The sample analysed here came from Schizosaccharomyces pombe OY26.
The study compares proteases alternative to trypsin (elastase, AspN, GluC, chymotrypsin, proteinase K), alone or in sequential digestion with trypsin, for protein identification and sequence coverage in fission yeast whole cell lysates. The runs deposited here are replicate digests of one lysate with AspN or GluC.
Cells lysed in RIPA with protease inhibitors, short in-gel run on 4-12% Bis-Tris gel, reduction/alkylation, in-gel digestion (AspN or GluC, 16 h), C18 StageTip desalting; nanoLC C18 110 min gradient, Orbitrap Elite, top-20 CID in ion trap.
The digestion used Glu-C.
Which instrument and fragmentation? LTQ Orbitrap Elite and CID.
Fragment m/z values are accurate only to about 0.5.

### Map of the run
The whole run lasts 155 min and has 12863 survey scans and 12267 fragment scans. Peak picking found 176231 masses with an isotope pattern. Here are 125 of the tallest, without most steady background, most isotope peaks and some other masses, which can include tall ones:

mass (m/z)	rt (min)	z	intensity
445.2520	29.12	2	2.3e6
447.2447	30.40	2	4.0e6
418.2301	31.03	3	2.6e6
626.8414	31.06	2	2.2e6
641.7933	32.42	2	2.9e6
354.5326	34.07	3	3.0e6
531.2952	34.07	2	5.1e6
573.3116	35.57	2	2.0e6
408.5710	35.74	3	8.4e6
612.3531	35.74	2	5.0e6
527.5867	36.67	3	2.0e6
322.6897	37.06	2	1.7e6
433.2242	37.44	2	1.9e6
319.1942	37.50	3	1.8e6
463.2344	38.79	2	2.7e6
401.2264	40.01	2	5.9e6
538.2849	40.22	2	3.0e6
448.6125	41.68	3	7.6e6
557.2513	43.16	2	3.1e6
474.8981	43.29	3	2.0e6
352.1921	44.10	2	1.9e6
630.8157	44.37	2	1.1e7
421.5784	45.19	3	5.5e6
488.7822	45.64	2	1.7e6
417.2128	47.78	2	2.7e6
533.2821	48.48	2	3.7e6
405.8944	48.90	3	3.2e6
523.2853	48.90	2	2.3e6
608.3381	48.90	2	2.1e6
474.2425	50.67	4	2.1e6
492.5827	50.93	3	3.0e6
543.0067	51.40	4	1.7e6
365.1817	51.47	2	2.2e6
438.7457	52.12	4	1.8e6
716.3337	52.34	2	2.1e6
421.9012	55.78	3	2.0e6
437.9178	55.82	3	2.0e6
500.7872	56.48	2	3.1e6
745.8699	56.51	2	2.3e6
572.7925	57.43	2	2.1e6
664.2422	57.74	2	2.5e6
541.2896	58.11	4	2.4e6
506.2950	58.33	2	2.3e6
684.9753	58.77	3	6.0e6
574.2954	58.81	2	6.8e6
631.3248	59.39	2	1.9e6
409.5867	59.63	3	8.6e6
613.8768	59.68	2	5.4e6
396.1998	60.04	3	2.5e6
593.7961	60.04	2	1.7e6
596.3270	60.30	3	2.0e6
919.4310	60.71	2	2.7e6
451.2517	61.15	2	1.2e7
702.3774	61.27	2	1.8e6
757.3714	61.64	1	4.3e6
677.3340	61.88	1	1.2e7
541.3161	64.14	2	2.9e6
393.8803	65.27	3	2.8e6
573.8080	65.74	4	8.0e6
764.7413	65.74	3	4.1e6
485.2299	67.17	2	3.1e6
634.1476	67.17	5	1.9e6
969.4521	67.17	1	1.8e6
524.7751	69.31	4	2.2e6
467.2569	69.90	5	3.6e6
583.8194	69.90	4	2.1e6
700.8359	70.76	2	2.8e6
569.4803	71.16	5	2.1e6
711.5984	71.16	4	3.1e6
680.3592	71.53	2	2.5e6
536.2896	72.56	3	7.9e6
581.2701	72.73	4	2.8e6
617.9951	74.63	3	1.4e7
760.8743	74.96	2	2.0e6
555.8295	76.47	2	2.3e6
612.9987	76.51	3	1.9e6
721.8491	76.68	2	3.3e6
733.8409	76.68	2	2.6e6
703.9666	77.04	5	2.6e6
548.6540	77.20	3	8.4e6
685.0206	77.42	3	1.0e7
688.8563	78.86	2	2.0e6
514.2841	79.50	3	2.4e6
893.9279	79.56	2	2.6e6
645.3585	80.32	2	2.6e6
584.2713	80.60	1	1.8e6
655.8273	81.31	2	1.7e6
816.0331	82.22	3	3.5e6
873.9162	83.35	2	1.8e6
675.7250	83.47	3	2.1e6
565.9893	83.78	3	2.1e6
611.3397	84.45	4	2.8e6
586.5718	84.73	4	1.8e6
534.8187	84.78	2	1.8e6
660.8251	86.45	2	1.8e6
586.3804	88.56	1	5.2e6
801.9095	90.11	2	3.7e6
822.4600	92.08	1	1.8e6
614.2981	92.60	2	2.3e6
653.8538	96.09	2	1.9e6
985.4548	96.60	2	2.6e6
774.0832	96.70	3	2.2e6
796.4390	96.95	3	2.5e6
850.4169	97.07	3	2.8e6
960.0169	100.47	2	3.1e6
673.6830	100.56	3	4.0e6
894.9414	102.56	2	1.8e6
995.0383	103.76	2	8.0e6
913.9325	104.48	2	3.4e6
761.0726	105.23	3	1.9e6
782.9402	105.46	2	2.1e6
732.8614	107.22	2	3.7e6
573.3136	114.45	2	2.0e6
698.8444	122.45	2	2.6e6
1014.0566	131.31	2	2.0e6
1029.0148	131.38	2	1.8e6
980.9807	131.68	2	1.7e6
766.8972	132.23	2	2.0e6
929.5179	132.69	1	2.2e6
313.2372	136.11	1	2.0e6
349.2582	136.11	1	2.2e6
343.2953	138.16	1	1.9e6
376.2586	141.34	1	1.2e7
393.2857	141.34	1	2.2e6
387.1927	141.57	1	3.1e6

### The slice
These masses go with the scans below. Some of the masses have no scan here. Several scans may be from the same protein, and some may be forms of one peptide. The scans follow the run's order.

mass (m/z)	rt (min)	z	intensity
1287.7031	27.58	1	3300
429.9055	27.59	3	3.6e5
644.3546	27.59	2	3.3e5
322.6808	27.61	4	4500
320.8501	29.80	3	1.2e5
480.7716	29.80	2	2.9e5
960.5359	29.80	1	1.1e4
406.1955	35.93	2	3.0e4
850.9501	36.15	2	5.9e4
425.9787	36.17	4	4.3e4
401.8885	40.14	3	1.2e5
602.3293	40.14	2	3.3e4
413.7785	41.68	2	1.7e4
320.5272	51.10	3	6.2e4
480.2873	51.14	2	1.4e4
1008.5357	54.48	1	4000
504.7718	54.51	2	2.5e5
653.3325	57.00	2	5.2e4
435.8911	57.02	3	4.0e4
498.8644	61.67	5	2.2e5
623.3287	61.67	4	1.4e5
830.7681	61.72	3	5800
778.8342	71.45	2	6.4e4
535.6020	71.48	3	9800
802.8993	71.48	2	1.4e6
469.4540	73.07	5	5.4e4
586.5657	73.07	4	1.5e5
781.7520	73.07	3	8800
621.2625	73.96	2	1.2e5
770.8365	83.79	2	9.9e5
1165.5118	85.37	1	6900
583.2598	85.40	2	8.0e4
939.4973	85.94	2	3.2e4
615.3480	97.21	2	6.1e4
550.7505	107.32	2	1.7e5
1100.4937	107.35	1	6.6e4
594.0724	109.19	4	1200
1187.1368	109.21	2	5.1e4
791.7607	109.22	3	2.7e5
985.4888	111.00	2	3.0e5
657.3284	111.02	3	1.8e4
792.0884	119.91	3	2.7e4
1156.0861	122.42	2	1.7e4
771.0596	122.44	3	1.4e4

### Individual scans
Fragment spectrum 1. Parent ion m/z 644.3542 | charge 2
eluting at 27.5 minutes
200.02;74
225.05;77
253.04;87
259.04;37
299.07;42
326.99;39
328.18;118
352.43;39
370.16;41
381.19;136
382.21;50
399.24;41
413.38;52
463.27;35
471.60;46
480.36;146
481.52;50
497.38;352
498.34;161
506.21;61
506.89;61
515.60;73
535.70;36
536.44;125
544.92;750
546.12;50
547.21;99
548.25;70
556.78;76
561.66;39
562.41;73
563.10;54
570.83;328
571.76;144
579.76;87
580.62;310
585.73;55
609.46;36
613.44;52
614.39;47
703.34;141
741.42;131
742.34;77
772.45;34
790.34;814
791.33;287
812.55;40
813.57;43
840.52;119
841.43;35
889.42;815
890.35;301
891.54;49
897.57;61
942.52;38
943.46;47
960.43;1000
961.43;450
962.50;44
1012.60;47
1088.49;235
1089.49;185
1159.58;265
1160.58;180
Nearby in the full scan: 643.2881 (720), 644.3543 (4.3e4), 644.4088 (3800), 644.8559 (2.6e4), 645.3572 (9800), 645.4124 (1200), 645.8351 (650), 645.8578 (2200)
Sequence: KAKAVSRVGNEE
Posterior probability: 0.99
From: Uncharacterized hydrolase C25B8.12c (SPAC25B8.12c, Q9UTA6)
Identified fragments: y5+ 547.21, y6+ 703.34, y7+ 790.34, y8+ 889.42, y9+ 960.43, y10+ 1088.49, y10++ 544.92, y11+ 1159.58, y11++ 580.62, b2+ 200.02, b3+ 328.18, b4+ 399.24, b5+ 498.34, b7+ 741.42, b8+ 840.52, b9+ 897.57, b11++ 570.83, y2-H2O+ 259.04, y9-H2O+ 942.52, y9-NH3+ 943.46, b4-H2O+ 381.19, b5-H2O+ 480.36, a8+ 812.55, b5-H2O+ isotope 481.52, b7+ isotope 742.34, y7+ isotope 791.33, b8+ isotope 841.43, y8+ isotope 890.35, y9+ isotope 961.43, y10+ isotope 1089.49, y11+ isotope 1160.58

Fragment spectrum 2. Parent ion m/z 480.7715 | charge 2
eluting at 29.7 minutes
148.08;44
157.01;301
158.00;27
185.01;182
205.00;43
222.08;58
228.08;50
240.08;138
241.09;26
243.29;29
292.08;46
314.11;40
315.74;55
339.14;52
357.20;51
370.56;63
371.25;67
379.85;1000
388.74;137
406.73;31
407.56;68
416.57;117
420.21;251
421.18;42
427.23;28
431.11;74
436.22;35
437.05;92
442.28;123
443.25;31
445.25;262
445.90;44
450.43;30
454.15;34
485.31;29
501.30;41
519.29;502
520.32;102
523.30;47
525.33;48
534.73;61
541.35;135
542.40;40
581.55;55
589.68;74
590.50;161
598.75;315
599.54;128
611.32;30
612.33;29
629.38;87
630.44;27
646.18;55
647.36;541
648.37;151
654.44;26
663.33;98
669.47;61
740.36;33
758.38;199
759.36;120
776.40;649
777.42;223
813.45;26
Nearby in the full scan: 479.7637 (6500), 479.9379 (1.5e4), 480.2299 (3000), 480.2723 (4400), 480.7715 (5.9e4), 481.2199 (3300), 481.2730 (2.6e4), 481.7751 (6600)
Sequence: AIEKVKSGE
Posterior probability: 0.99
From: Uncharacterized hydrolase C25B8.12c (SPAC25B8.12c, Q9UTA6)
Identified fragments: y1+ 148.08, y2+ 205.00, y3+ 292.08, y4+ 420.21, y5+ 519.29, y6+ 647.36, y7+ 776.40, y7++ 388.74, y8++ 445.25, b2+ 185.01, b3+ 314.11, b4+ 442.28, b5+ 541.35, b6+ 669.47, b8+ 813.45, y5-H2O+ 501.30, y6-H2O+ 629.38, y7-H2O+ 758.38, y7-H2O++ 379.85, b5-H2O+ 523.30, a2+ 157.01, y4+ isotope 421.18, b4+ isotope 443.25, y5+ isotope 520.32, b5+ isotope 542.40, y6+ isotope 648.37, y7+ isotope 777.42

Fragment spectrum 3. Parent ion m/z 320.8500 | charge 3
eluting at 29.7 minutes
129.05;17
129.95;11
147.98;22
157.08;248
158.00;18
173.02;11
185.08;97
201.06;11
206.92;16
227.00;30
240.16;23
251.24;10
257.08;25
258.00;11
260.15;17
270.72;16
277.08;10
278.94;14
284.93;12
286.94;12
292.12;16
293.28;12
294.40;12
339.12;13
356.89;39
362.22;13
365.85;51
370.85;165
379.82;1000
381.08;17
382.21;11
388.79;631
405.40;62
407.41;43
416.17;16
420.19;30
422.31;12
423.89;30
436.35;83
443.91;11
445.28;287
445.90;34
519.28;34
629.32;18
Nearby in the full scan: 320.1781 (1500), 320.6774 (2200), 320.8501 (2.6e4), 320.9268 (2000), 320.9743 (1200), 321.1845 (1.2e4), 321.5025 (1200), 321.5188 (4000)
Same neutral mass as scan 2, in a different charge state and at about the same time. Recurring here: scan 2's b2+, y1+, y4+, y5+, y7++ and y8++.
Sequence: AIEKVKSGE
Posterior probability: 0.99
From: Uncharacterized hydrolase C25B8.12c (SPAC25B8.12c, Q9UTA6)
Identified fragments: y1+ 147.98, y4+ 420.19, y5+ 519.28, y7++ 388.79, y8++ 445.28, b2+ 185.08, b8++ 407.41, y7-H2O++ 379.82, y8-H2O++ 436.35, a2+ 157.08

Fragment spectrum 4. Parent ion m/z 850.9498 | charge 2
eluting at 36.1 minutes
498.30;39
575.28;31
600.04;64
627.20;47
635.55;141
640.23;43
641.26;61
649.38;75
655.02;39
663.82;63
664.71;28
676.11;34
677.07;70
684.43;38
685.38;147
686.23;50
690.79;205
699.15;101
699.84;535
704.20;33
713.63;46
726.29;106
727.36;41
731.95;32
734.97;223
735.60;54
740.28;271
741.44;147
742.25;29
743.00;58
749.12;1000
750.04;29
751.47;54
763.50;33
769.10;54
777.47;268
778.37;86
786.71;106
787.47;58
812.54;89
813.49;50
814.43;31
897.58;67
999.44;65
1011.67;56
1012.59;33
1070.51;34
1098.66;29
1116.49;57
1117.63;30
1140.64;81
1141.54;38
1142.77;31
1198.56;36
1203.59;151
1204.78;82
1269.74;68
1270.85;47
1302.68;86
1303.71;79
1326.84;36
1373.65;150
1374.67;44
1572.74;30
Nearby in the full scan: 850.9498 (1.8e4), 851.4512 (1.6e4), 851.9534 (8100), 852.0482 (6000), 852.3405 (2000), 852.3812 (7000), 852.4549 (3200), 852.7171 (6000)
Relative to scan 1, the neutral mass is about 413.19 Da heavier. Shared peaks include that scan's b5+, b7+ and b9+. Shifted by that mass, divided by the ion's charge: that scan's b11++ to 777.47 (b16++ here), y6+ to 1116.49 (y11+ here), y7+ to 1203.59 (y12+ here), y8+ to 1302.68 (y13+ here), y9+ to 1373.65 (y14+ here).
Sequence: KAKAVSRVGNEEGAVGE
Posterior probability: 0.99
From: Uncharacterized hydrolase C25B8.12c (SPAC25B8.12c, Q9UTA6)
Identified fragments: y11+ 1116.49, y12+ 1203.59, y13+ 1302.68, y14+ 1373.65, y15++ 751.47, y16+ 1572.74, b5+ 498.30, b7+ 741.44, b9+ 897.58, b10+ 1011.67, b11+ 1140.64, b12+ 1269.74, b12++ 635.55, b13+ 1326.84, b14++ 699.84, b15++ 749.12, b16++ 777.47, a7+ 713.63, a8+ 812.54, b7+ isotope 742.25, b10+ isotope 1012.59, y11+ isotope 1117.63, b11+ isotope 1141.54, y12+ isotope 1204.78, b12+ isotope 1270.85, y13+ isotope 1303.71, y14+ isotope 1374.67

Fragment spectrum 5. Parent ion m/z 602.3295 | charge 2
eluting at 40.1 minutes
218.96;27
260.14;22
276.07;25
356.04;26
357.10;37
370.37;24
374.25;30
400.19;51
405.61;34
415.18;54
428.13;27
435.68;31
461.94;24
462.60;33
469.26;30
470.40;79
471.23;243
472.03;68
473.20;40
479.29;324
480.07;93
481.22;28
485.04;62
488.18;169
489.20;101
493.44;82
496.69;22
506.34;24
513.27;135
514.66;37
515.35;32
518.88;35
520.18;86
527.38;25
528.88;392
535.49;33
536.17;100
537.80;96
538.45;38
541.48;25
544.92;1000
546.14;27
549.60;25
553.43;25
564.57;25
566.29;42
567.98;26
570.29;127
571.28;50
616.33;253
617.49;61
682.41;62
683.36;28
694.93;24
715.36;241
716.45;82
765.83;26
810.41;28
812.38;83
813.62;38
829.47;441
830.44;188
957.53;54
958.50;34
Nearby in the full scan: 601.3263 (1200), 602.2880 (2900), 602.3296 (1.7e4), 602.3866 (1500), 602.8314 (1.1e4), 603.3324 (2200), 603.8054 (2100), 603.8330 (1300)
Sequence: DMKNVKRLAE
Posterior probability: 0.99
From: Uncharacterized hydrolase C25B8.12c (SPAC25B8.12c, Q9UTA6)
Identified fragments: y4+ 488.18, y5+ 616.33, y6+ 715.36, y7+ 829.47, y7++ 415.18, y8++ 479.29, y9++ 544.92, b4+ 489.20, b8++ 493.44, b9++ 528.88, y7-NH3+ 812.38, b3-H2O+ 357.10, b5-H2O+ 570.29, y4-NH3+ or b4-H2O+ 471.23, y5+ isotope 617.49, y6+ isotope 716.45, y7+ isotope 830.44

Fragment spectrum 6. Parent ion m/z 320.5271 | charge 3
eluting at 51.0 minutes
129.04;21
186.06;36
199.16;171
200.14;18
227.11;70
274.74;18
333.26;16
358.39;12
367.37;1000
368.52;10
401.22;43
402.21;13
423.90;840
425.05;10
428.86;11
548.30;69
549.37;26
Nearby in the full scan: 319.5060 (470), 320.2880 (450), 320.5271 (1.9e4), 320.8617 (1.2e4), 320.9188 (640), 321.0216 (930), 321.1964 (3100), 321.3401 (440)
Sequence: ILGKFPRE
Posterior probability: 0.99
From: Uncharacterized hydrolase C25B8.12c (SPAC25B8.12c, Q9UTA6)
Identified fragments: y3+ 401.22, y4+ 548.30, y6++ 367.37, y7++ 423.90, b2+ 227.11, a2+ 199.16, y3+ isotope 402.21, y4+ isotope 549.37

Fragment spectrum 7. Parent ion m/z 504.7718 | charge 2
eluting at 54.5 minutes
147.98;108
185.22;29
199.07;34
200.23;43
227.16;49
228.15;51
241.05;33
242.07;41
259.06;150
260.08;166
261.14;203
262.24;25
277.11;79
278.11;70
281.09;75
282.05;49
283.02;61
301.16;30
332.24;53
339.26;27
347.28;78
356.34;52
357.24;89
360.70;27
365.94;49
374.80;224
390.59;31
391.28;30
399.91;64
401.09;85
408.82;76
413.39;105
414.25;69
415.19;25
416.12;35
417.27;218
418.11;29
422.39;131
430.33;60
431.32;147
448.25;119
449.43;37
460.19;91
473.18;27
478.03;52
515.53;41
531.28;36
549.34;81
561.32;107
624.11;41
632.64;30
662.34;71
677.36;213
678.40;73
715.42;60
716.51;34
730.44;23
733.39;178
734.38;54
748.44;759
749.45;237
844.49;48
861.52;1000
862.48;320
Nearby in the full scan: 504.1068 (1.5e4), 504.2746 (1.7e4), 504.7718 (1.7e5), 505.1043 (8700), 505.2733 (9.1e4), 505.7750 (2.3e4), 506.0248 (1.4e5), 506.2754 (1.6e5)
Sequence: KFATTQALE
Posterior probability: 0.99
From: Uncharacterized hydrolase C25B8.12c (SPAC25B8.12c, Q9UTA6)
Identified fragments: y1+ 147.98, y2+ 261.14, y3+ 332.24, y4+ 460.19, y5+ 561.32, y6+ 662.34, y7+ 733.39, b3+ 347.28, b4+ 448.25, b5+ 549.34, b6+ 677.36, b7+ 748.44, b7++ 374.80, b8+ 861.52, y7-H2O+ 715.42, b2-NH3+ 259.06, b4-H2O+ 430.33, b5-H2O+ 531.28, b7-H2O+ 730.44, b8-NH3+ 844.49, b4-NH3+ or b8++ 431.32, b4+ isotope 449.43, b6+ isotope 678.40, y7-H2O+ isotope 716.51, y7+ isotope 734.38, b7+ isotope 749.45, b8+ isotope 862.48

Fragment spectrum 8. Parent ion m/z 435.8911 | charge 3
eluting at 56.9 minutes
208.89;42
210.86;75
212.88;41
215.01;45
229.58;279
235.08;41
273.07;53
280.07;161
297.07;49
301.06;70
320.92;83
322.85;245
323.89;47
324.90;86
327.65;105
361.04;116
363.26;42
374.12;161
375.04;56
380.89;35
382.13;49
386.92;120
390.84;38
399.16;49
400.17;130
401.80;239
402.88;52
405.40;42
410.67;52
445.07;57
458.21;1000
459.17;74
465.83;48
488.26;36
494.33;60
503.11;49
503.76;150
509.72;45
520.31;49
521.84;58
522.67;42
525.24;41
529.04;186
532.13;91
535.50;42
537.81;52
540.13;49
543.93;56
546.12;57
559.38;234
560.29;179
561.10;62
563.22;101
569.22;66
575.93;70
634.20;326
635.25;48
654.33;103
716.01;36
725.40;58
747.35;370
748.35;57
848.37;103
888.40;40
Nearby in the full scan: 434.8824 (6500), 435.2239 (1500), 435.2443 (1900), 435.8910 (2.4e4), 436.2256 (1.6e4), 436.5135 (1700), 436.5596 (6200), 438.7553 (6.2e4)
Sequence: HYVYALTPGRE
Posterior probability: 0.99
From: Uncharacterized hydrolase C25B8.12c (SPAC25B8.12c, Q9UTA6)
Identified fragments: y3+ 361.04, y4+ 458.21, y4++ 229.58, y5+ 559.38, y5++ 280.07, y9++ 503.76, b2+ 301.06, b3+ 400.17, b4+ 563.22, b5+ 634.20, b6+ 747.35, b6++ 374.12, b7+ 848.37, b10+++ 386.92, y6-H2O+ 654.33, y6-H2O++ 327.65, b3-H2O+ 382.13, a2+ 273.07, y4+ isotope 459.17, b5+ isotope 635.25, b6+ isotope 748.35

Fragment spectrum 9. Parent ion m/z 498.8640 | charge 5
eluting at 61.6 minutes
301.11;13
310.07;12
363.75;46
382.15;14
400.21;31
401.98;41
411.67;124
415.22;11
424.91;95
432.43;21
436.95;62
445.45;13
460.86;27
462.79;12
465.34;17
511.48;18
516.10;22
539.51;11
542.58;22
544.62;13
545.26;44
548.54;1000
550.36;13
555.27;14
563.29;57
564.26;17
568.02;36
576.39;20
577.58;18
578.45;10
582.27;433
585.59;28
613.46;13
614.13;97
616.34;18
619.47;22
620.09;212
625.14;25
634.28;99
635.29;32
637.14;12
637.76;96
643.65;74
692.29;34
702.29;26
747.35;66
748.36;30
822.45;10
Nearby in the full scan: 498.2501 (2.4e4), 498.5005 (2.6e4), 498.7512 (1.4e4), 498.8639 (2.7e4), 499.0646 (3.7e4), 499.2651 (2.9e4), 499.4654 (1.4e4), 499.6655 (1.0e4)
Relative to scan 8, the neutral mass is about 1184.63 Da heavier. Shared peaks include that scan's b3+, b4+, b5+ and b6+.
Sequence: HYVYALTPGREDMKNVKRLAE
Posterior probability: 0.99
From: Uncharacterized hydrolase C25B8.12c (SPAC25B8.12c, Q9UTA6)
Identified fragments: y14+++ 548.54, y15+++ 582.27, b3+ 400.21, b4+ 563.29, b5+ 634.28, b6+ 747.35, b7++ 424.91, y17-H2O+++ or y17-NH3+++ 637.76, b4+ isotope 564.26, b5+ isotope 635.29, b6+ isotope 748.36

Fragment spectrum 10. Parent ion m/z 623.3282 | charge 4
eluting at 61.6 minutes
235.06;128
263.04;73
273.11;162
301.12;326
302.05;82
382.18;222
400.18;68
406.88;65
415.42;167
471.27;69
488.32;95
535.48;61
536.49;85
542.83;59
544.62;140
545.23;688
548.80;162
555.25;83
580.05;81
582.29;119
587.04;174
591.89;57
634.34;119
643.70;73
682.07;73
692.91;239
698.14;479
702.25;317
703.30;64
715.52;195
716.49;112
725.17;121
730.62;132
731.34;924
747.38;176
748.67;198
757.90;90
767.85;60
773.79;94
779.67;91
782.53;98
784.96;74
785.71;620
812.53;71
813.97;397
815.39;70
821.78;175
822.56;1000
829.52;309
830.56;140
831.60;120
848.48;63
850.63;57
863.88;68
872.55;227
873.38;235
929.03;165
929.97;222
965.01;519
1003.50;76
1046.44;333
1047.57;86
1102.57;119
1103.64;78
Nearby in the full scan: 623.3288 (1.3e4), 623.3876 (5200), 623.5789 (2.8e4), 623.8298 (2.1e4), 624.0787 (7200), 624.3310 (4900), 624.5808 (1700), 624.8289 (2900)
Same neutral mass as scan 9, at another charge and at about the same time. Shared peaks include that scan's b3+, b5+, b6+ and y15+++.
Sequence: HYVYALTPGREDMKNVKRLAE
Posterior probability: 0.99
From: Uncharacterized hydrolase C25B8.12c (SPAC25B8.12c, Q9UTA6)
Identified fragments: y4+ 488.32, y6+ 715.52, y7+ 829.52, y7++ 415.42, y13++ 773.79, y15++ 872.55, y15+++ 582.29, y17++ 965.01, y17+++ 643.70, y18++ 1046.44, y18+++ 698.14, b2+ 301.12, b3+ 400.18, b5+ 634.34, b6+ 747.38, b7+ 848.48, b10++ 580.05, b12++ 702.25, y4-NH3+ 471.27, y7-NH3+ 812.53, b3-H2O+ 382.18, b12-H2O++ 692.91, a2+ 273.11, b4-H2O+ or y9++ 545.23, y16++ or b16-H2O++ 929.03, y6+ isotope 716.49, y7+ isotope 830.56

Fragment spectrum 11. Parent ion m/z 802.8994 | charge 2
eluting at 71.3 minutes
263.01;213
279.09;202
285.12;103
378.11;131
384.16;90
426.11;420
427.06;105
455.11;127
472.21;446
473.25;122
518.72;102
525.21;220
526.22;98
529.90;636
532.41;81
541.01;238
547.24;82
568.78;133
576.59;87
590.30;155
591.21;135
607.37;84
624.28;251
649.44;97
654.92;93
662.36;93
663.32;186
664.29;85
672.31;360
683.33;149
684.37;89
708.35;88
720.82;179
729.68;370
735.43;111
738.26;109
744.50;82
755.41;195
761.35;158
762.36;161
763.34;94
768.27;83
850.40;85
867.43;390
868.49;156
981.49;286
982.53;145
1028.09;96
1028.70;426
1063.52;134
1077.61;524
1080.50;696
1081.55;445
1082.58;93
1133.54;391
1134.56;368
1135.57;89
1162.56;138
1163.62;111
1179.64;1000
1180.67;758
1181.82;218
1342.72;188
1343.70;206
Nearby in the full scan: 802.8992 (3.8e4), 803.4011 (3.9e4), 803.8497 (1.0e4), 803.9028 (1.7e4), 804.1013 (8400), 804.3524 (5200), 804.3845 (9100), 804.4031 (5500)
Sequence: ATKGNPNIANVVYDE
Posterior probability: 0.99
From: Uncharacterized hydrolase C25B8.12c (SPAC25B8.12c, Q9UTA6)
Identified fragments: y2+ 263.01, y3+ 426.11, y4+ 525.21, y5+ 624.28, y6+ 738.26, y10+ 1133.54, b5+ 472.21, b7+ 683.33, b9+ 867.43, b10+ 981.49, b11+ 1080.50, b12+ 1179.64, b13+ 1342.72, b13++ 672.31, b5-NH3+ 455.11, b9-NH3+ 850.40, b11-NH3+ 1063.52, b12-NH3+ 1162.56, y3+ isotope 427.06, b5+ isotope 473.25, y4+ isotope 526.22, b9+ isotope 868.49, b10+ isotope 982.53, b11+ isotope 1081.55, b12-NH3+ isotope 1163.62, b12+ isotope 1180.67

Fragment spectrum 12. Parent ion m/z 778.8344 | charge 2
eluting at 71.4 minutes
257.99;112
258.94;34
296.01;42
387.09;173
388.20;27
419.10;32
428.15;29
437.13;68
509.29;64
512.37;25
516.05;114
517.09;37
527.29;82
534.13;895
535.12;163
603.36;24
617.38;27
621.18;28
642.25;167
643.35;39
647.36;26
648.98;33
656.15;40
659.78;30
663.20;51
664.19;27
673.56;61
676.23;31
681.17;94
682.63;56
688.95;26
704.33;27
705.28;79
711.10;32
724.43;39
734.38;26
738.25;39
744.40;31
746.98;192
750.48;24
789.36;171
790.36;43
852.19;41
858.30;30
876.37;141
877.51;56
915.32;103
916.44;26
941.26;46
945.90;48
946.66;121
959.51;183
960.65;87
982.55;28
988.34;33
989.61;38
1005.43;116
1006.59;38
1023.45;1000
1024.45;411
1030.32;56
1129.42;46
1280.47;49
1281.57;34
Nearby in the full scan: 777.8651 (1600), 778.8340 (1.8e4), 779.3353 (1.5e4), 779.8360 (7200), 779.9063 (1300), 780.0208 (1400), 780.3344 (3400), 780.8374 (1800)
Sequence: IGEKVDFSM[+15.9949]PC[+57.0215]EE
Posterior probability: 0.99
From: Uncharacterized hydrolase C25B8.12c (SPAC25B8.12c, Q9UTA6)
Identified fragments: y3+ 437.13, y4+ 534.13, y5+ 681.17, y7+ 915.32, y8+ 1030.32, y9+ 1129.42, b4+ 428.15, b5+ 527.29, b6+ 642.25, b7+ 789.36, b8+ 876.37, b9+ 1023.45, b11+ 1280.47, y3-H2O+ 419.10, y4-H2O+ 516.05, y5-H2O+ 663.20, b5-H2O+ 509.29, b8-H2O+ 858.30, b9-H2O+ 1005.43, y4+ isotope 535.12, b6+ isotope 643.35, b7+ isotope 790.36, b8+ isotope 877.51, y7+ isotope 916.44, b9-H2O+ isotope 1006.59, b9+ isotope 1024.45, b11+ isotope 1281.57

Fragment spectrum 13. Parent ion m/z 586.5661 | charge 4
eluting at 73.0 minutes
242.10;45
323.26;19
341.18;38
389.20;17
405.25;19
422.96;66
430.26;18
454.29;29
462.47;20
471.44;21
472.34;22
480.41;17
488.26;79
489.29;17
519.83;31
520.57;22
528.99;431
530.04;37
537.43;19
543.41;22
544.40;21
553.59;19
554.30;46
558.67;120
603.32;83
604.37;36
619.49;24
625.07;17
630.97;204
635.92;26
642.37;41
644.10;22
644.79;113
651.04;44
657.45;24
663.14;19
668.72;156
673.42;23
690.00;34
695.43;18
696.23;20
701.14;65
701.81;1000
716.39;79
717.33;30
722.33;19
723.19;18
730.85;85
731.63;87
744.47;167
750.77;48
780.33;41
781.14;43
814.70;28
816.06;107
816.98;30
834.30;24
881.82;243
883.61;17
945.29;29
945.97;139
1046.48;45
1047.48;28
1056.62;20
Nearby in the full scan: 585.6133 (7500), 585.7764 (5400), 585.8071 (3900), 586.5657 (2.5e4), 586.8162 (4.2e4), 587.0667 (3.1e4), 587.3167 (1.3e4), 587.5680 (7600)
Sequence: IKVIKMAVC[+57.0215]EDPDKLDVVRD
Posterior probability: 0.99
From: Uncharacterized hydrolase C25B8.12c (SPAC25B8.12c, Q9UTA6)
Identified fragments: y4+ 488.26, y5+ 603.32, y6+ 716.39, y9++ 528.99, y11++ 651.04, y12++ 730.85, y13++ 780.33, y14++ 816.06, y15++ 881.82, y16+++ 630.97, y17+++ 668.72, y18+++ 701.81, y19+++ 744.47, b2+ 242.10, b3+ 341.18, b4+ 454.29, b11++ 644.79, b14++ 814.70, y4+ isotope 489.29, y5+ isotope 604.37, y6+ isotope 717.33

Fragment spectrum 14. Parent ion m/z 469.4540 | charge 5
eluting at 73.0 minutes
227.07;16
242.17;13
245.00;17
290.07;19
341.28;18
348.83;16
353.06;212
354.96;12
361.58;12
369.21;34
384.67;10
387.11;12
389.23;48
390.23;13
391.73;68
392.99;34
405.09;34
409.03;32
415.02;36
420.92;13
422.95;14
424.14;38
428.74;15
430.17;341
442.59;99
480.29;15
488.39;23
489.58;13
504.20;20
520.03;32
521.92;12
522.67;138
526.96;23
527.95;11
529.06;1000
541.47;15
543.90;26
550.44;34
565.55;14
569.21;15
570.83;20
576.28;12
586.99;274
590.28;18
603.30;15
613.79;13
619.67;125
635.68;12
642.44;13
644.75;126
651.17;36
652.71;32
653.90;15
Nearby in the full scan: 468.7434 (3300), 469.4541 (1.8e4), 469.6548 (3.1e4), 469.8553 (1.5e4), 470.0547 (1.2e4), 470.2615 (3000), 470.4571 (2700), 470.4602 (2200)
The same neutral mass as scan 13, in a different charge state and at about the same time. Shared peaks include that scan's b11++, y4+ and y9++.
Sequence: IKVIKMAVC[+57.0215]EDPDKLDVVRD
Posterior probability: 0.99
From: Uncharacterized hydrolase C25B8.12c (SPAC25B8.12c, Q9UTA6)
Identified fragments: y3+ 389.23, y4+ 488.39, y9++ 529.06, b8++ 442.59, b9++ 522.67, b10++ 586.99, b11++ 644.75, b11+++ 430.17, b16+++ 619.67, y3+ isotope 390.23

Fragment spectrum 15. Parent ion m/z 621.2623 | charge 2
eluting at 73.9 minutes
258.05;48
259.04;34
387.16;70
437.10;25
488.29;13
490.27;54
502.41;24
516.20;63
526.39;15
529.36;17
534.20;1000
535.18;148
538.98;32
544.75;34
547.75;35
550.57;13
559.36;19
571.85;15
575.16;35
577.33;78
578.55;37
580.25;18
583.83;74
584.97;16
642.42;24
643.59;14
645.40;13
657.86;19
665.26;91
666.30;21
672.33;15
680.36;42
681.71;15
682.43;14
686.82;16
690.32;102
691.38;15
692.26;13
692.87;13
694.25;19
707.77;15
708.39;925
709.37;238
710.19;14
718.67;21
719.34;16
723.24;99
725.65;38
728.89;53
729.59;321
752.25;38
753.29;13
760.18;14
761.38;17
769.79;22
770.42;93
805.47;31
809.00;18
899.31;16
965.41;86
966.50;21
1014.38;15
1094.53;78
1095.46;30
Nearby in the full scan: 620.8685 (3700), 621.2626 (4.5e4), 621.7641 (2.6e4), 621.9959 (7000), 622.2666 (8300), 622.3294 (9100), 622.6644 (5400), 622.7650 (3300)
Relative to scan 12, the neutral mass is about 315.14 Da lighter. The peaks in common include scan 12's y3+ and y4+. Shifted by that mass: scan 12's b9+ to 708.39 (b6+ here), b11+ to 965.41 (b8+ here).
Sequence: KVDFSMPC[+57.0215]EE
Posterior probability: 0.99
From: Uncharacterized hydrolase C25B8.12c (SPAC25B8.12c, Q9UTA6)
Identified fragments: y3+ 437.10, y4+ 534.20, y5+ 665.26, y6+ 752.25, b4+ 490.27, b5+ 577.33, b6+ 708.39, b7+ 805.47, b8+ 965.41, b9+ 1094.53, y4-H2O+ 516.20, b6-H2O+ 690.32, a6+ 680.36, y4+ isotope 535.18, y5+ isotope 666.30, b6+ isotope 709.37, y6+ isotope 753.29, b8+ isotope 966.50

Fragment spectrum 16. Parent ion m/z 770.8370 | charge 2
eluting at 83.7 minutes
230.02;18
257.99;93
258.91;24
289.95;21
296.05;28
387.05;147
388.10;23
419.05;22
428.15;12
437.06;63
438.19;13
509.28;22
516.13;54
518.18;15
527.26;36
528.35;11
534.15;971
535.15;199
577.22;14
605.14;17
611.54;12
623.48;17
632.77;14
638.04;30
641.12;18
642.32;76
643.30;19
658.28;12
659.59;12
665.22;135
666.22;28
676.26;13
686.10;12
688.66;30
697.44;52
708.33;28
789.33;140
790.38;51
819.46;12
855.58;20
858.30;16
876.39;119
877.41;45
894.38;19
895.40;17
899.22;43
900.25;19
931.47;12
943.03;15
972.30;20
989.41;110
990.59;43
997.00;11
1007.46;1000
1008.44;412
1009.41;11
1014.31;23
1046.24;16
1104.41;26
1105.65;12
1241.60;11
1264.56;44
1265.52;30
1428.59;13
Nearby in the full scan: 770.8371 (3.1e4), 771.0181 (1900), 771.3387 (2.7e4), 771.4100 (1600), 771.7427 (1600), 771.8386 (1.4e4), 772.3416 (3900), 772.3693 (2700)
Relative to scan 12, this peptide measures about 15.99 Da lighter. Shared peaks include that scan's b5+, b6+, b7+, b8+, y3+ and y4+. Shifted by that mass: scan 12's b9+ to 1007.46, b11+ to 1264.56, y5+ to 665.22, y7+ to 899.22, y8+ to 1014.31.
Sequence: IGEKVDFSMPC[+57.0215]EE
Posterior probability: 0.99
From: Uncharacterized hydrolase C25B8.12c (SPAC25B8.12c, Q9UTA6)
Identified fragments: y3+ 437.06, y4+ 534.15, y5+ 665.22, y7+ 899.22, y8+ 1014.31, b5+ 527.26, b6+ 642.32, b7+ 789.33, b8+ 876.39, b9+ 1007.46, b10+ 1104.41, b11+ 1264.56, b12++ 697.44, y3-H2O+ 419.05, y4-H2O+ 516.13, b5-H2O+ 509.28, b9-H2O+ 989.41, y3+ isotope 438.19, b5+ isotope 528.35, y4+ isotope 535.15, b6+ isotope 643.30, y5+ isotope 666.22, b7+ isotope 790.38, b8+ isotope 877.41, y7+ isotope 900.25, b9-H2O+ isotope 990.59, b9+ isotope 1008.44, b11+ isotope 1265.52

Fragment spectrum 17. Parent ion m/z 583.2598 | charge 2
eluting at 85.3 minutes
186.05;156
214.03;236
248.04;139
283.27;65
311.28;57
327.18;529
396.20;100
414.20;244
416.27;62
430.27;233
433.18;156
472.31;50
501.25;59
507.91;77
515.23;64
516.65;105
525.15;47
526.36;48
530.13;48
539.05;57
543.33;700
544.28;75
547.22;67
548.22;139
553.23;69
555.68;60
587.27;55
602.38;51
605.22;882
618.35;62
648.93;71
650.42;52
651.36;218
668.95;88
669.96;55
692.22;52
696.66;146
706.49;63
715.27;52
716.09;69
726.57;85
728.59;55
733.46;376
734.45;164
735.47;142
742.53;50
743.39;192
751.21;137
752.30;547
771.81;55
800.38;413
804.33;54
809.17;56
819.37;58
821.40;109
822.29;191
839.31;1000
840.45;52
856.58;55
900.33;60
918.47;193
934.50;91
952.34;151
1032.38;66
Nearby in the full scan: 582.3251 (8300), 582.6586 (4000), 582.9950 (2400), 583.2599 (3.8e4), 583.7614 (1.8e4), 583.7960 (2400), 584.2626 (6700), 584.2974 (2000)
Sequence: NVISFGDGQND
Posterior probability: 0.99
From: Uncharacterized hydrolase C25B8.12c (SPAC25B8.12c, Q9UTA6)
Identified fragments: y2+ 248.04, y4+ 433.18, y5+ 548.22, y6+ 605.22, y7+ 752.30, y8+ 839.31, y9+ 952.34, b2+ 214.03, b3+ 327.18, b4+ 414.20, b6+ 618.35, b7+ 733.46, b9+ 918.47, b10+ 1032.38, y5-H2O+ 530.13, y6-H2O+ 587.27, y8-H2O+ 821.40, y8-NH3+ 822.29, b4-H2O+ 396.20, b5-H2O+ 543.33, b7-H2O+ 715.27, b9-H2O+ 900.33, a2+ 186.05, b7+ isotope 734.45, y8+ isotope 840.45

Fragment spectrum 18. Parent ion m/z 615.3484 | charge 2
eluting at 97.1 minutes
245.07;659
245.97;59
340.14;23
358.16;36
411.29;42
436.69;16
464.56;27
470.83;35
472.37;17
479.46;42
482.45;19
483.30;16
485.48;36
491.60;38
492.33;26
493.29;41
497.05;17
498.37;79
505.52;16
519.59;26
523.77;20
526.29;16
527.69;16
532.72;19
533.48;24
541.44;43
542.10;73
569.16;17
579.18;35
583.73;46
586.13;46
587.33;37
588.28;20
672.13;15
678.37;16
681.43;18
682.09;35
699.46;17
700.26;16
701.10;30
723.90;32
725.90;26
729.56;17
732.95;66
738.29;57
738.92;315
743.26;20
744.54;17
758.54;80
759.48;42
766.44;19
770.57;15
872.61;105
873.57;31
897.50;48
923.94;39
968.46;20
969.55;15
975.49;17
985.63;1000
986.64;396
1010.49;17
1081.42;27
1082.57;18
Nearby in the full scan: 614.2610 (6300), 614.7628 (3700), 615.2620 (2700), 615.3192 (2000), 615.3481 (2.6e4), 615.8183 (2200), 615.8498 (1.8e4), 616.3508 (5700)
Sequence: VLERIFNIPE
Posterior probability: 0.99
From: Uncharacterized hydrolase C25B8.12c (SPAC25B8.12c, Q9UTA6)
Identified fragments: y2+ 245.07, y3+ 358.16, b4+ 498.37, b6+ 758.54, b7+ 872.61, b8+ 985.63, y3-H2O+ 340.14, b6+ isotope 759.48, b7+ isotope 873.57, b8+ isotope 986.64

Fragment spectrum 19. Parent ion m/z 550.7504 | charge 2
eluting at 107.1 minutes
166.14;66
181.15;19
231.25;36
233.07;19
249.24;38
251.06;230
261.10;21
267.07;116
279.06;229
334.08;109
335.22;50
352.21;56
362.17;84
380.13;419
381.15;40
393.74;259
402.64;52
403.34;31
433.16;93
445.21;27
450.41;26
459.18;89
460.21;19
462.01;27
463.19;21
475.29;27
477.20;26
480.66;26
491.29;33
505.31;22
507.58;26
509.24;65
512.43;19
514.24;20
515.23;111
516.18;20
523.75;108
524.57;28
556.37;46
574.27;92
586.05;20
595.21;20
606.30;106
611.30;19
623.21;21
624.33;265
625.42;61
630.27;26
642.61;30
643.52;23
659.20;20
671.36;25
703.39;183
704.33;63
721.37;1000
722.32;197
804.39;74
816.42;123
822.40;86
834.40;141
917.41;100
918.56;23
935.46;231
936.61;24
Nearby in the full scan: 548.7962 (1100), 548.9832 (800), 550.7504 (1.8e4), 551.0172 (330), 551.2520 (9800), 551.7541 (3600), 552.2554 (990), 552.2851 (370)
Sequence: DYTPPPYTF
Posterior probability: 0.99
From: Uncharacterized hydrolase C25B8.12c (SPAC25B8.12c, Q9UTA6)
Identified fragments: y1+ 166.14, y2+ 267.07, y5+ 624.33, y6+ 721.37, y7+ 822.40, b2+ 279.06, b3+ 380.13, b4+ 477.20, b5+ 574.27, b6+ 671.36, b7+ 834.40, b8+ 935.46, y4-H2O+ 509.24, y5-H2O+ 606.30, y6-H2O+ 703.39, y7-H2O+ 804.39, b2-H2O+ 261.10, b3-H2O+ 362.17, b4-H2O+ 459.18, b7-H2O+ 816.42, b8-H2O+ 917.41, a2+ 251.06, a3+ 352.21, b3+ isotope 381.15, y5+ isotope 625.42, y6-H2O+ isotope 704.33, y6+ isotope 722.32, b8-H2O+ isotope 918.56, b8+ isotope 936.61

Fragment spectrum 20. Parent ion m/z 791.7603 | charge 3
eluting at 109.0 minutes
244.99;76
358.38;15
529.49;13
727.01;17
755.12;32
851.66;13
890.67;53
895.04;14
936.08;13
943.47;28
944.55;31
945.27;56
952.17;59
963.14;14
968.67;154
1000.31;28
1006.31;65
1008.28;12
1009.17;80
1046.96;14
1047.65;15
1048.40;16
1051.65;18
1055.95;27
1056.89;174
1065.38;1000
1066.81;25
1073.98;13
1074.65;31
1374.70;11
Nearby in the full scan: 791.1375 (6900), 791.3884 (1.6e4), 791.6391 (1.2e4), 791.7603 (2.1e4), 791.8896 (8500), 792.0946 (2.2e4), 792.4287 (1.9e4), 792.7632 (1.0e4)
Sequence: LIPSNSNKGTALQYITSNILPE
Posterior probability: 0.90
From: Uncharacterized hydrolase C25B8.12c (SPAC25B8.12c, Q9UTA6)
Identified fragments: y2+ 244.99, b18++ 952.17, b20++ 1065.38, b20-H2O++ 1055.95, b20-NH3++ 1056.89

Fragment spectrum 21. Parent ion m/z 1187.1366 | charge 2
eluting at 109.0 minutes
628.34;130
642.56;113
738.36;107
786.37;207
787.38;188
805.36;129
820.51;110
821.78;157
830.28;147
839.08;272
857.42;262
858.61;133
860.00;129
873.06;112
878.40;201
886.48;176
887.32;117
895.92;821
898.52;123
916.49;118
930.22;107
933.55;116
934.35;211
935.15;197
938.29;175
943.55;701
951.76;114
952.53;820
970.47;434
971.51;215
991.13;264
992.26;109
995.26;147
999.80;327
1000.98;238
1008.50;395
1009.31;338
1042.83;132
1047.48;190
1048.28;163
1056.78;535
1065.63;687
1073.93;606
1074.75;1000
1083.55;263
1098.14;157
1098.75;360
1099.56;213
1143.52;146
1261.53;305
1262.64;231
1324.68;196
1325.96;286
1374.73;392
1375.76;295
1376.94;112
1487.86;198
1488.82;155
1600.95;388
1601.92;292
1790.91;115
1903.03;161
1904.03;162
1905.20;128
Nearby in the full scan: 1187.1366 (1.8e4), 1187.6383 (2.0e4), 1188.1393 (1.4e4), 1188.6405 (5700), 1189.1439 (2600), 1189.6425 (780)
Sequence: LIPSNSNKGTALQYITSNILPE
Posterior probability: 0.90
From: Uncharacterized hydrolase C25B8.12c (SPAC25B8.12c, Q9UTA6)
Identified fragments: y8+ 886.48, y20++ 1073.93, b11+ 1083.55, b13+ 1324.68, b14+ 1487.86, b15+ 1600.95, b18+ 1903.03, b19++ 1008.50, y8+ isotope 887.32, b14+ isotope 1488.82, b15+ isotope 1601.92, b18+ isotope 1904.03

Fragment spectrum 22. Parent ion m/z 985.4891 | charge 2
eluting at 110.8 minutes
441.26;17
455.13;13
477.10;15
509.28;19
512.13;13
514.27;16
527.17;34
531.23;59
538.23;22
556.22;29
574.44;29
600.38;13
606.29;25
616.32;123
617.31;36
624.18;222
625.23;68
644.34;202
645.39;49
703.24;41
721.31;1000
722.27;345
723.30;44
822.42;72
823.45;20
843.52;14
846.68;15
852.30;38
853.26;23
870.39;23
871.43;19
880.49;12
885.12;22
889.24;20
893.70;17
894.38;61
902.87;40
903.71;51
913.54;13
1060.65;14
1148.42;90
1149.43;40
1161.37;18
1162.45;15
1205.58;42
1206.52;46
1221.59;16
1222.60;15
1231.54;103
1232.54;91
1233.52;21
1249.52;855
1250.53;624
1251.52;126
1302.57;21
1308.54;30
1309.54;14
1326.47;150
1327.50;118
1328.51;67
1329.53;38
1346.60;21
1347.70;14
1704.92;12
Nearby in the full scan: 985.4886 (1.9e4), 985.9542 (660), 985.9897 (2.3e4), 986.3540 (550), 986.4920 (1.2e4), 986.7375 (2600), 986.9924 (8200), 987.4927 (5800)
Relative to scan 19, the neutral mass is about 869.48 Da heavier. Recurring here: that scan's y5+, y6+ and y7+. Moved by the same mass: scan 19's b2+ to 1148.42 (b9+ here), b3+ to 1249.52 (b10+ here), b4+ to 1346.60 (b11+ here).
Sequence: RIFNIPEDYTPPPYTF
Posterior probability: 0.99
From: Uncharacterized hydrolase C25B8.12c (SPAC25B8.12c, Q9UTA6)
Identified fragments: y4+ 527.17, y5+ 624.18, y6+ 721.31, y7+ 822.42, y11+ 1326.47, b4+ 531.23, b5+ 644.34, b7+ 870.39, b9+ 1148.42, b10+ 1249.52, b11+ 1346.60, b15++ 902.87, y5-H2O+ 606.29, y6-H2O+ 703.24, y11-H2O+ 1308.54, b7-H2O+ 852.30, b10-H2O+ 1231.54, a5+ 616.32, y5+ isotope 625.23, b5+ isotope 645.39, y6+ isotope 722.27, y7+ isotope 823.45, b9+ isotope 1149.43, b10+ isotope 1250.53, y11-H2O+ isotope 1309.54, y11+ isotope 1327.50, b11+ isotope 1347.70

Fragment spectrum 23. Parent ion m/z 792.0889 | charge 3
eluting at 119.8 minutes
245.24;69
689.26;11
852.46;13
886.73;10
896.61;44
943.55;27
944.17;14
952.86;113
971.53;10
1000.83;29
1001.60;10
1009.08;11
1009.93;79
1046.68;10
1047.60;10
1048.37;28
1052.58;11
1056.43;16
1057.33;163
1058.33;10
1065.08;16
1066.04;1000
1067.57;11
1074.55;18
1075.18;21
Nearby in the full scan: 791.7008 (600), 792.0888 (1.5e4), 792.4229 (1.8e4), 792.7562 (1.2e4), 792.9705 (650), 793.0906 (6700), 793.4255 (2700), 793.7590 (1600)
Sequence: LIPSN[+0.9840]SNKGTALQYITSNILPE
Posterior probability: 0.20
Competing matches: LIPSNSN[+0.9840]KGTALQYITSNILPE, probability 0.20; LIPSNSNKGTALQYITSN[+0.9840]ILPE, probability 0.05; LRTENISELLPKQYSNILEN, probability 0.05; something unlisted, probability 0.50
From: Uncharacterized hydrolase C25B8.12c (SPAC25B8.12c, Q9UTA6), if the peptide is right
Identified fragments, assuming the first: y2+ 245.24, b18++ 952.86, b20++ 1066.04, b18-H2O++ 943.55, b20-NH3++ 1057.33

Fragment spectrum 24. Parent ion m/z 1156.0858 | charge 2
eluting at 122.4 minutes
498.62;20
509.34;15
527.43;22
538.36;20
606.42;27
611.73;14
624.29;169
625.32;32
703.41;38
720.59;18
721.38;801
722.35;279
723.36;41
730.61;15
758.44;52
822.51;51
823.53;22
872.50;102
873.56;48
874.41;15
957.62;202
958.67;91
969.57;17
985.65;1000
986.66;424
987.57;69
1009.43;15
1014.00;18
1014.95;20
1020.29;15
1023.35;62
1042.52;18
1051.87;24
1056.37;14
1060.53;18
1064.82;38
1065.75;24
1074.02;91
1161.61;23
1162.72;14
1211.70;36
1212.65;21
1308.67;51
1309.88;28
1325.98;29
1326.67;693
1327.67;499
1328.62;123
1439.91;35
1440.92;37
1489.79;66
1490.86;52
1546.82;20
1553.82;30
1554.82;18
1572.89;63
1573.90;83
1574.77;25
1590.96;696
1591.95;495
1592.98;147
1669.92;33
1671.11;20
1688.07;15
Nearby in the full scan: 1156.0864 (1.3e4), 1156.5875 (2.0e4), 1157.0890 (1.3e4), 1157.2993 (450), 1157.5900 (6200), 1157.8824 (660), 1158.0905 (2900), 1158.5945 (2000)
Compared with scan 22, this peptide measures about 341.19 Da heavier. Shared peaks include scan 22's y4+, y5+, y6+, y7+ and y11+. Shifted by that mass: scan 22's b4+ to 872.50 (b7+ here), b5+ to 985.65 (b8+ here), b7+ to 1211.70 (b10+ here), b9+ to 1489.79 (b12+ here), b10+ to 1590.96 (b13+ here).
Sequence: VLERIFNIPEDYTPPPYTF
Posterior probability: 0.99
From: Uncharacterized hydrolase C25B8.12c (SPAC25B8.12c, Q9UTA6)
Identified fragments: y4+ 527.43, y5+ 624.29, y6+ 721.38, y7+ 822.51, y11+ 1326.67, y13+ 1553.82, b6+ 758.44, b7+ 872.50, b8+ 985.65, b10+ 1211.70, b12+ 1489.79, b13+ 1590.96, b18++ 1074.02, y6-H2O+ 703.41, b13-H2O+ 1572.89, b13-NH3+ 1573.90, b14-H2O+ 1669.92, a8+ 957.62, y5+ isotope 625.32, y6+ isotope 722.35, y7+ isotope 823.53, b7+ isotope 873.56, b8+ isotope 986.66, b10+ isotope 1212.65, y11+ isotope 1327.67, b12+ isotope 1490.86, y13+ isotope 1554.82, b13-NH3+ isotope 1574.77, b13+ isotope 1591.95, b14-H2O+ isotope 1671.11

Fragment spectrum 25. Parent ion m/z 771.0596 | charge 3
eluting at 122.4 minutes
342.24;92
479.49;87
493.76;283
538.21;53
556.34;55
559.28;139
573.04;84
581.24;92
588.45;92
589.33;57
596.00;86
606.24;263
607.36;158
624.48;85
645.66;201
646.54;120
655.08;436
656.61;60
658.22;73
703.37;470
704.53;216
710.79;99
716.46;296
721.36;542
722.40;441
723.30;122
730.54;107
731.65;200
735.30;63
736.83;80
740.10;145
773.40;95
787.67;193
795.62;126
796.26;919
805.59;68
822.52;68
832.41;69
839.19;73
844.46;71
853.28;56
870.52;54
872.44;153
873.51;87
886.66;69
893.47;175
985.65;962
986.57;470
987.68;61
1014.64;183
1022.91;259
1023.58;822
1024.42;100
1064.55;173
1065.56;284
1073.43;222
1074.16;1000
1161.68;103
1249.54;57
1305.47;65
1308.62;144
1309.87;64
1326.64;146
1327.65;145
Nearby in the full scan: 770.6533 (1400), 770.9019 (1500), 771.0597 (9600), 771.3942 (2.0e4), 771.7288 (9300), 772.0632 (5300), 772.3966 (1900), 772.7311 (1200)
Same neutral mass as scan 24, at another charge and at about the same time. Shared peaks include that scan's b7+, y5+, y6+ and y7+.
Sequence: VLERIFNIPEDYTPPPYTF
Posterior probability: 0.99
From: Uncharacterized hydrolase C25B8.12c (SPAC25B8.12c, Q9UTA6)
Identified fragments: y5+ 624.48, y6+ 721.36, y7+ 822.52, b3+ 342.24, b7+ 872.44, b13++ 796.26, b17++ 1022.91, b18++ 1073.43, y6-H2O+ 703.37, a6+ 730.54, b10++ or y5-H2O+ 606.24, b18-H2O++ or b9-H2O+ 1064.55, b11-H2O+ or y11-H2O+ 1308.62, y11+ or b11+ 1326.64, y6-H2O+ isotope 704.53, b7+ isotope 873.51

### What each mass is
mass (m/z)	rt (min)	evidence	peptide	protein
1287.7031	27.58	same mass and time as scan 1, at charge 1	KAKAVSRVGNEE	SPAC25B8.12c
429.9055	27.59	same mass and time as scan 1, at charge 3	KAKAVSRVGNEE	SPAC25B8.12c
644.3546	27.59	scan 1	KAKAVSRVGNEE	SPAC25B8.12c
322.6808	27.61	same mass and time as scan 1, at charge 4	KAKAVSRVGNEE	SPAC25B8.12c
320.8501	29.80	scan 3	AIEKVKSGE	SPAC25B8.12c
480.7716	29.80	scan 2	AIEKVKSGE	SPAC25B8.12c
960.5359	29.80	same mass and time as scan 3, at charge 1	AIEKVKSGE	SPAC25B8.12c
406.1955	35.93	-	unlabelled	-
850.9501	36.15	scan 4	KAKAVSRVGNEEGAVGE	SPAC25B8.12c
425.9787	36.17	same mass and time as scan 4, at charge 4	KAKAVSRVGNEEGAVGE	SPAC25B8.12c
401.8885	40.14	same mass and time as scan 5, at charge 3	DMKNVKRLAE	SPAC25B8.12c
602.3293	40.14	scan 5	DMKNVKRLAE	SPAC25B8.12c
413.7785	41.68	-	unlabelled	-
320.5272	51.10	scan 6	ILGKFPRE	SPAC25B8.12c
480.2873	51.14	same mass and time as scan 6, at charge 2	ILGKFPRE	SPAC25B8.12c
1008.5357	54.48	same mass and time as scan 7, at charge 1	KFATTQALE	SPAC25B8.12c
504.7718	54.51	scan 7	KFATTQALE	SPAC25B8.12c
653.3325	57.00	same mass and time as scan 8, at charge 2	HYVYALTPGRE	SPAC25B8.12c
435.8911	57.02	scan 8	HYVYALTPGRE	SPAC25B8.12c
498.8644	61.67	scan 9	HYVYALTPGREDMKNVKRLAE	SPAC25B8.12c
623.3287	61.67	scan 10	HYVYALTPGREDMKNVKRLAE	SPAC25B8.12c
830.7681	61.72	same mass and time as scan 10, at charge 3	HYVYALTPGREDMKNVKRLAE	SPAC25B8.12c
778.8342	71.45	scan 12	IGEKVDFSM[+15.9949]PC[+57.0215]EE	SPAC25B8.12c
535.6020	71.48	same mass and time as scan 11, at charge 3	ATKGNPNIANVVYDE	SPAC25B8.12c
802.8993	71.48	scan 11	ATKGNPNIANVVYDE	SPAC25B8.12c
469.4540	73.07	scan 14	IKVIKMAVC[+57.0215]EDPDKLDVVRD	SPAC25B8.12c
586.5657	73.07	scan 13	IKVIKMAVC[+57.0215]EDPDKLDVVRD	SPAC25B8.12c
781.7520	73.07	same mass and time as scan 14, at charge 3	IKVIKMAVC[+57.0215]EDPDKLDVVRD	SPAC25B8.12c
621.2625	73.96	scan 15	KVDFSMPC[+57.0215]EE	SPAC25B8.12c
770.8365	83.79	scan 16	IGEKVDFSMPC[+57.0215]EE	SPAC25B8.12c
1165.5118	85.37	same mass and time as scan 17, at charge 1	NVISFGDGQND	SPAC25B8.12c
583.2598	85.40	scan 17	NVISFGDGQND	SPAC25B8.12c
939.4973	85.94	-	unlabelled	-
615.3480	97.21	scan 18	VLERIFNIPE	SPAC25B8.12c
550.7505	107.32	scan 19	DYTPPPYTF	SPAC25B8.12c
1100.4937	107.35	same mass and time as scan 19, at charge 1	DYTPPPYTF	SPAC25B8.12c
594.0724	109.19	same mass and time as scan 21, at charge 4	LIPSNSNKGTALQYITSNILPE	SPAC25B8.12c
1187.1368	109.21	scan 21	LIPSNSNKGTALQYITSNILPE	SPAC25B8.12c
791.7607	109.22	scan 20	LIPSNSNKGTALQYITSNILPE	SPAC25B8.12c
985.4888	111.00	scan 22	RIFNIPEDYTPPPYTF	SPAC25B8.12c
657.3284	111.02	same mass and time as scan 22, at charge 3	RIFNIPEDYTPPPYTF	SPAC25B8.12c
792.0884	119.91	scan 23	LIPSN[+0.9840]SNKGTALQYITSNILPE (only a guess)	SPAC25B8.12c, if the peptide is right
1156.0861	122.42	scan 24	VLERIFNIPEDYTPPPYTF	SPAC25B8.12c
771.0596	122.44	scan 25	VLERIFNIPEDYTPPPYTF	SPAC25B8.12c

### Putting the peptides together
- Scans 1, 2, 3, 4, 5, 6, 7, 8, 9, 10, 11, 12, 13, 14, 15, 16, 17, 18, 19, 20, 21, 22, 24 and 25: 18 peptides of Uncharacterized hydrolase C25B8.12c (SPAC25B8.12c, Q9UTA6). These scans cover residues 110-204, 209-230, 235-245 and 268-303 of its 303 residues. Scan 23 may belong here too.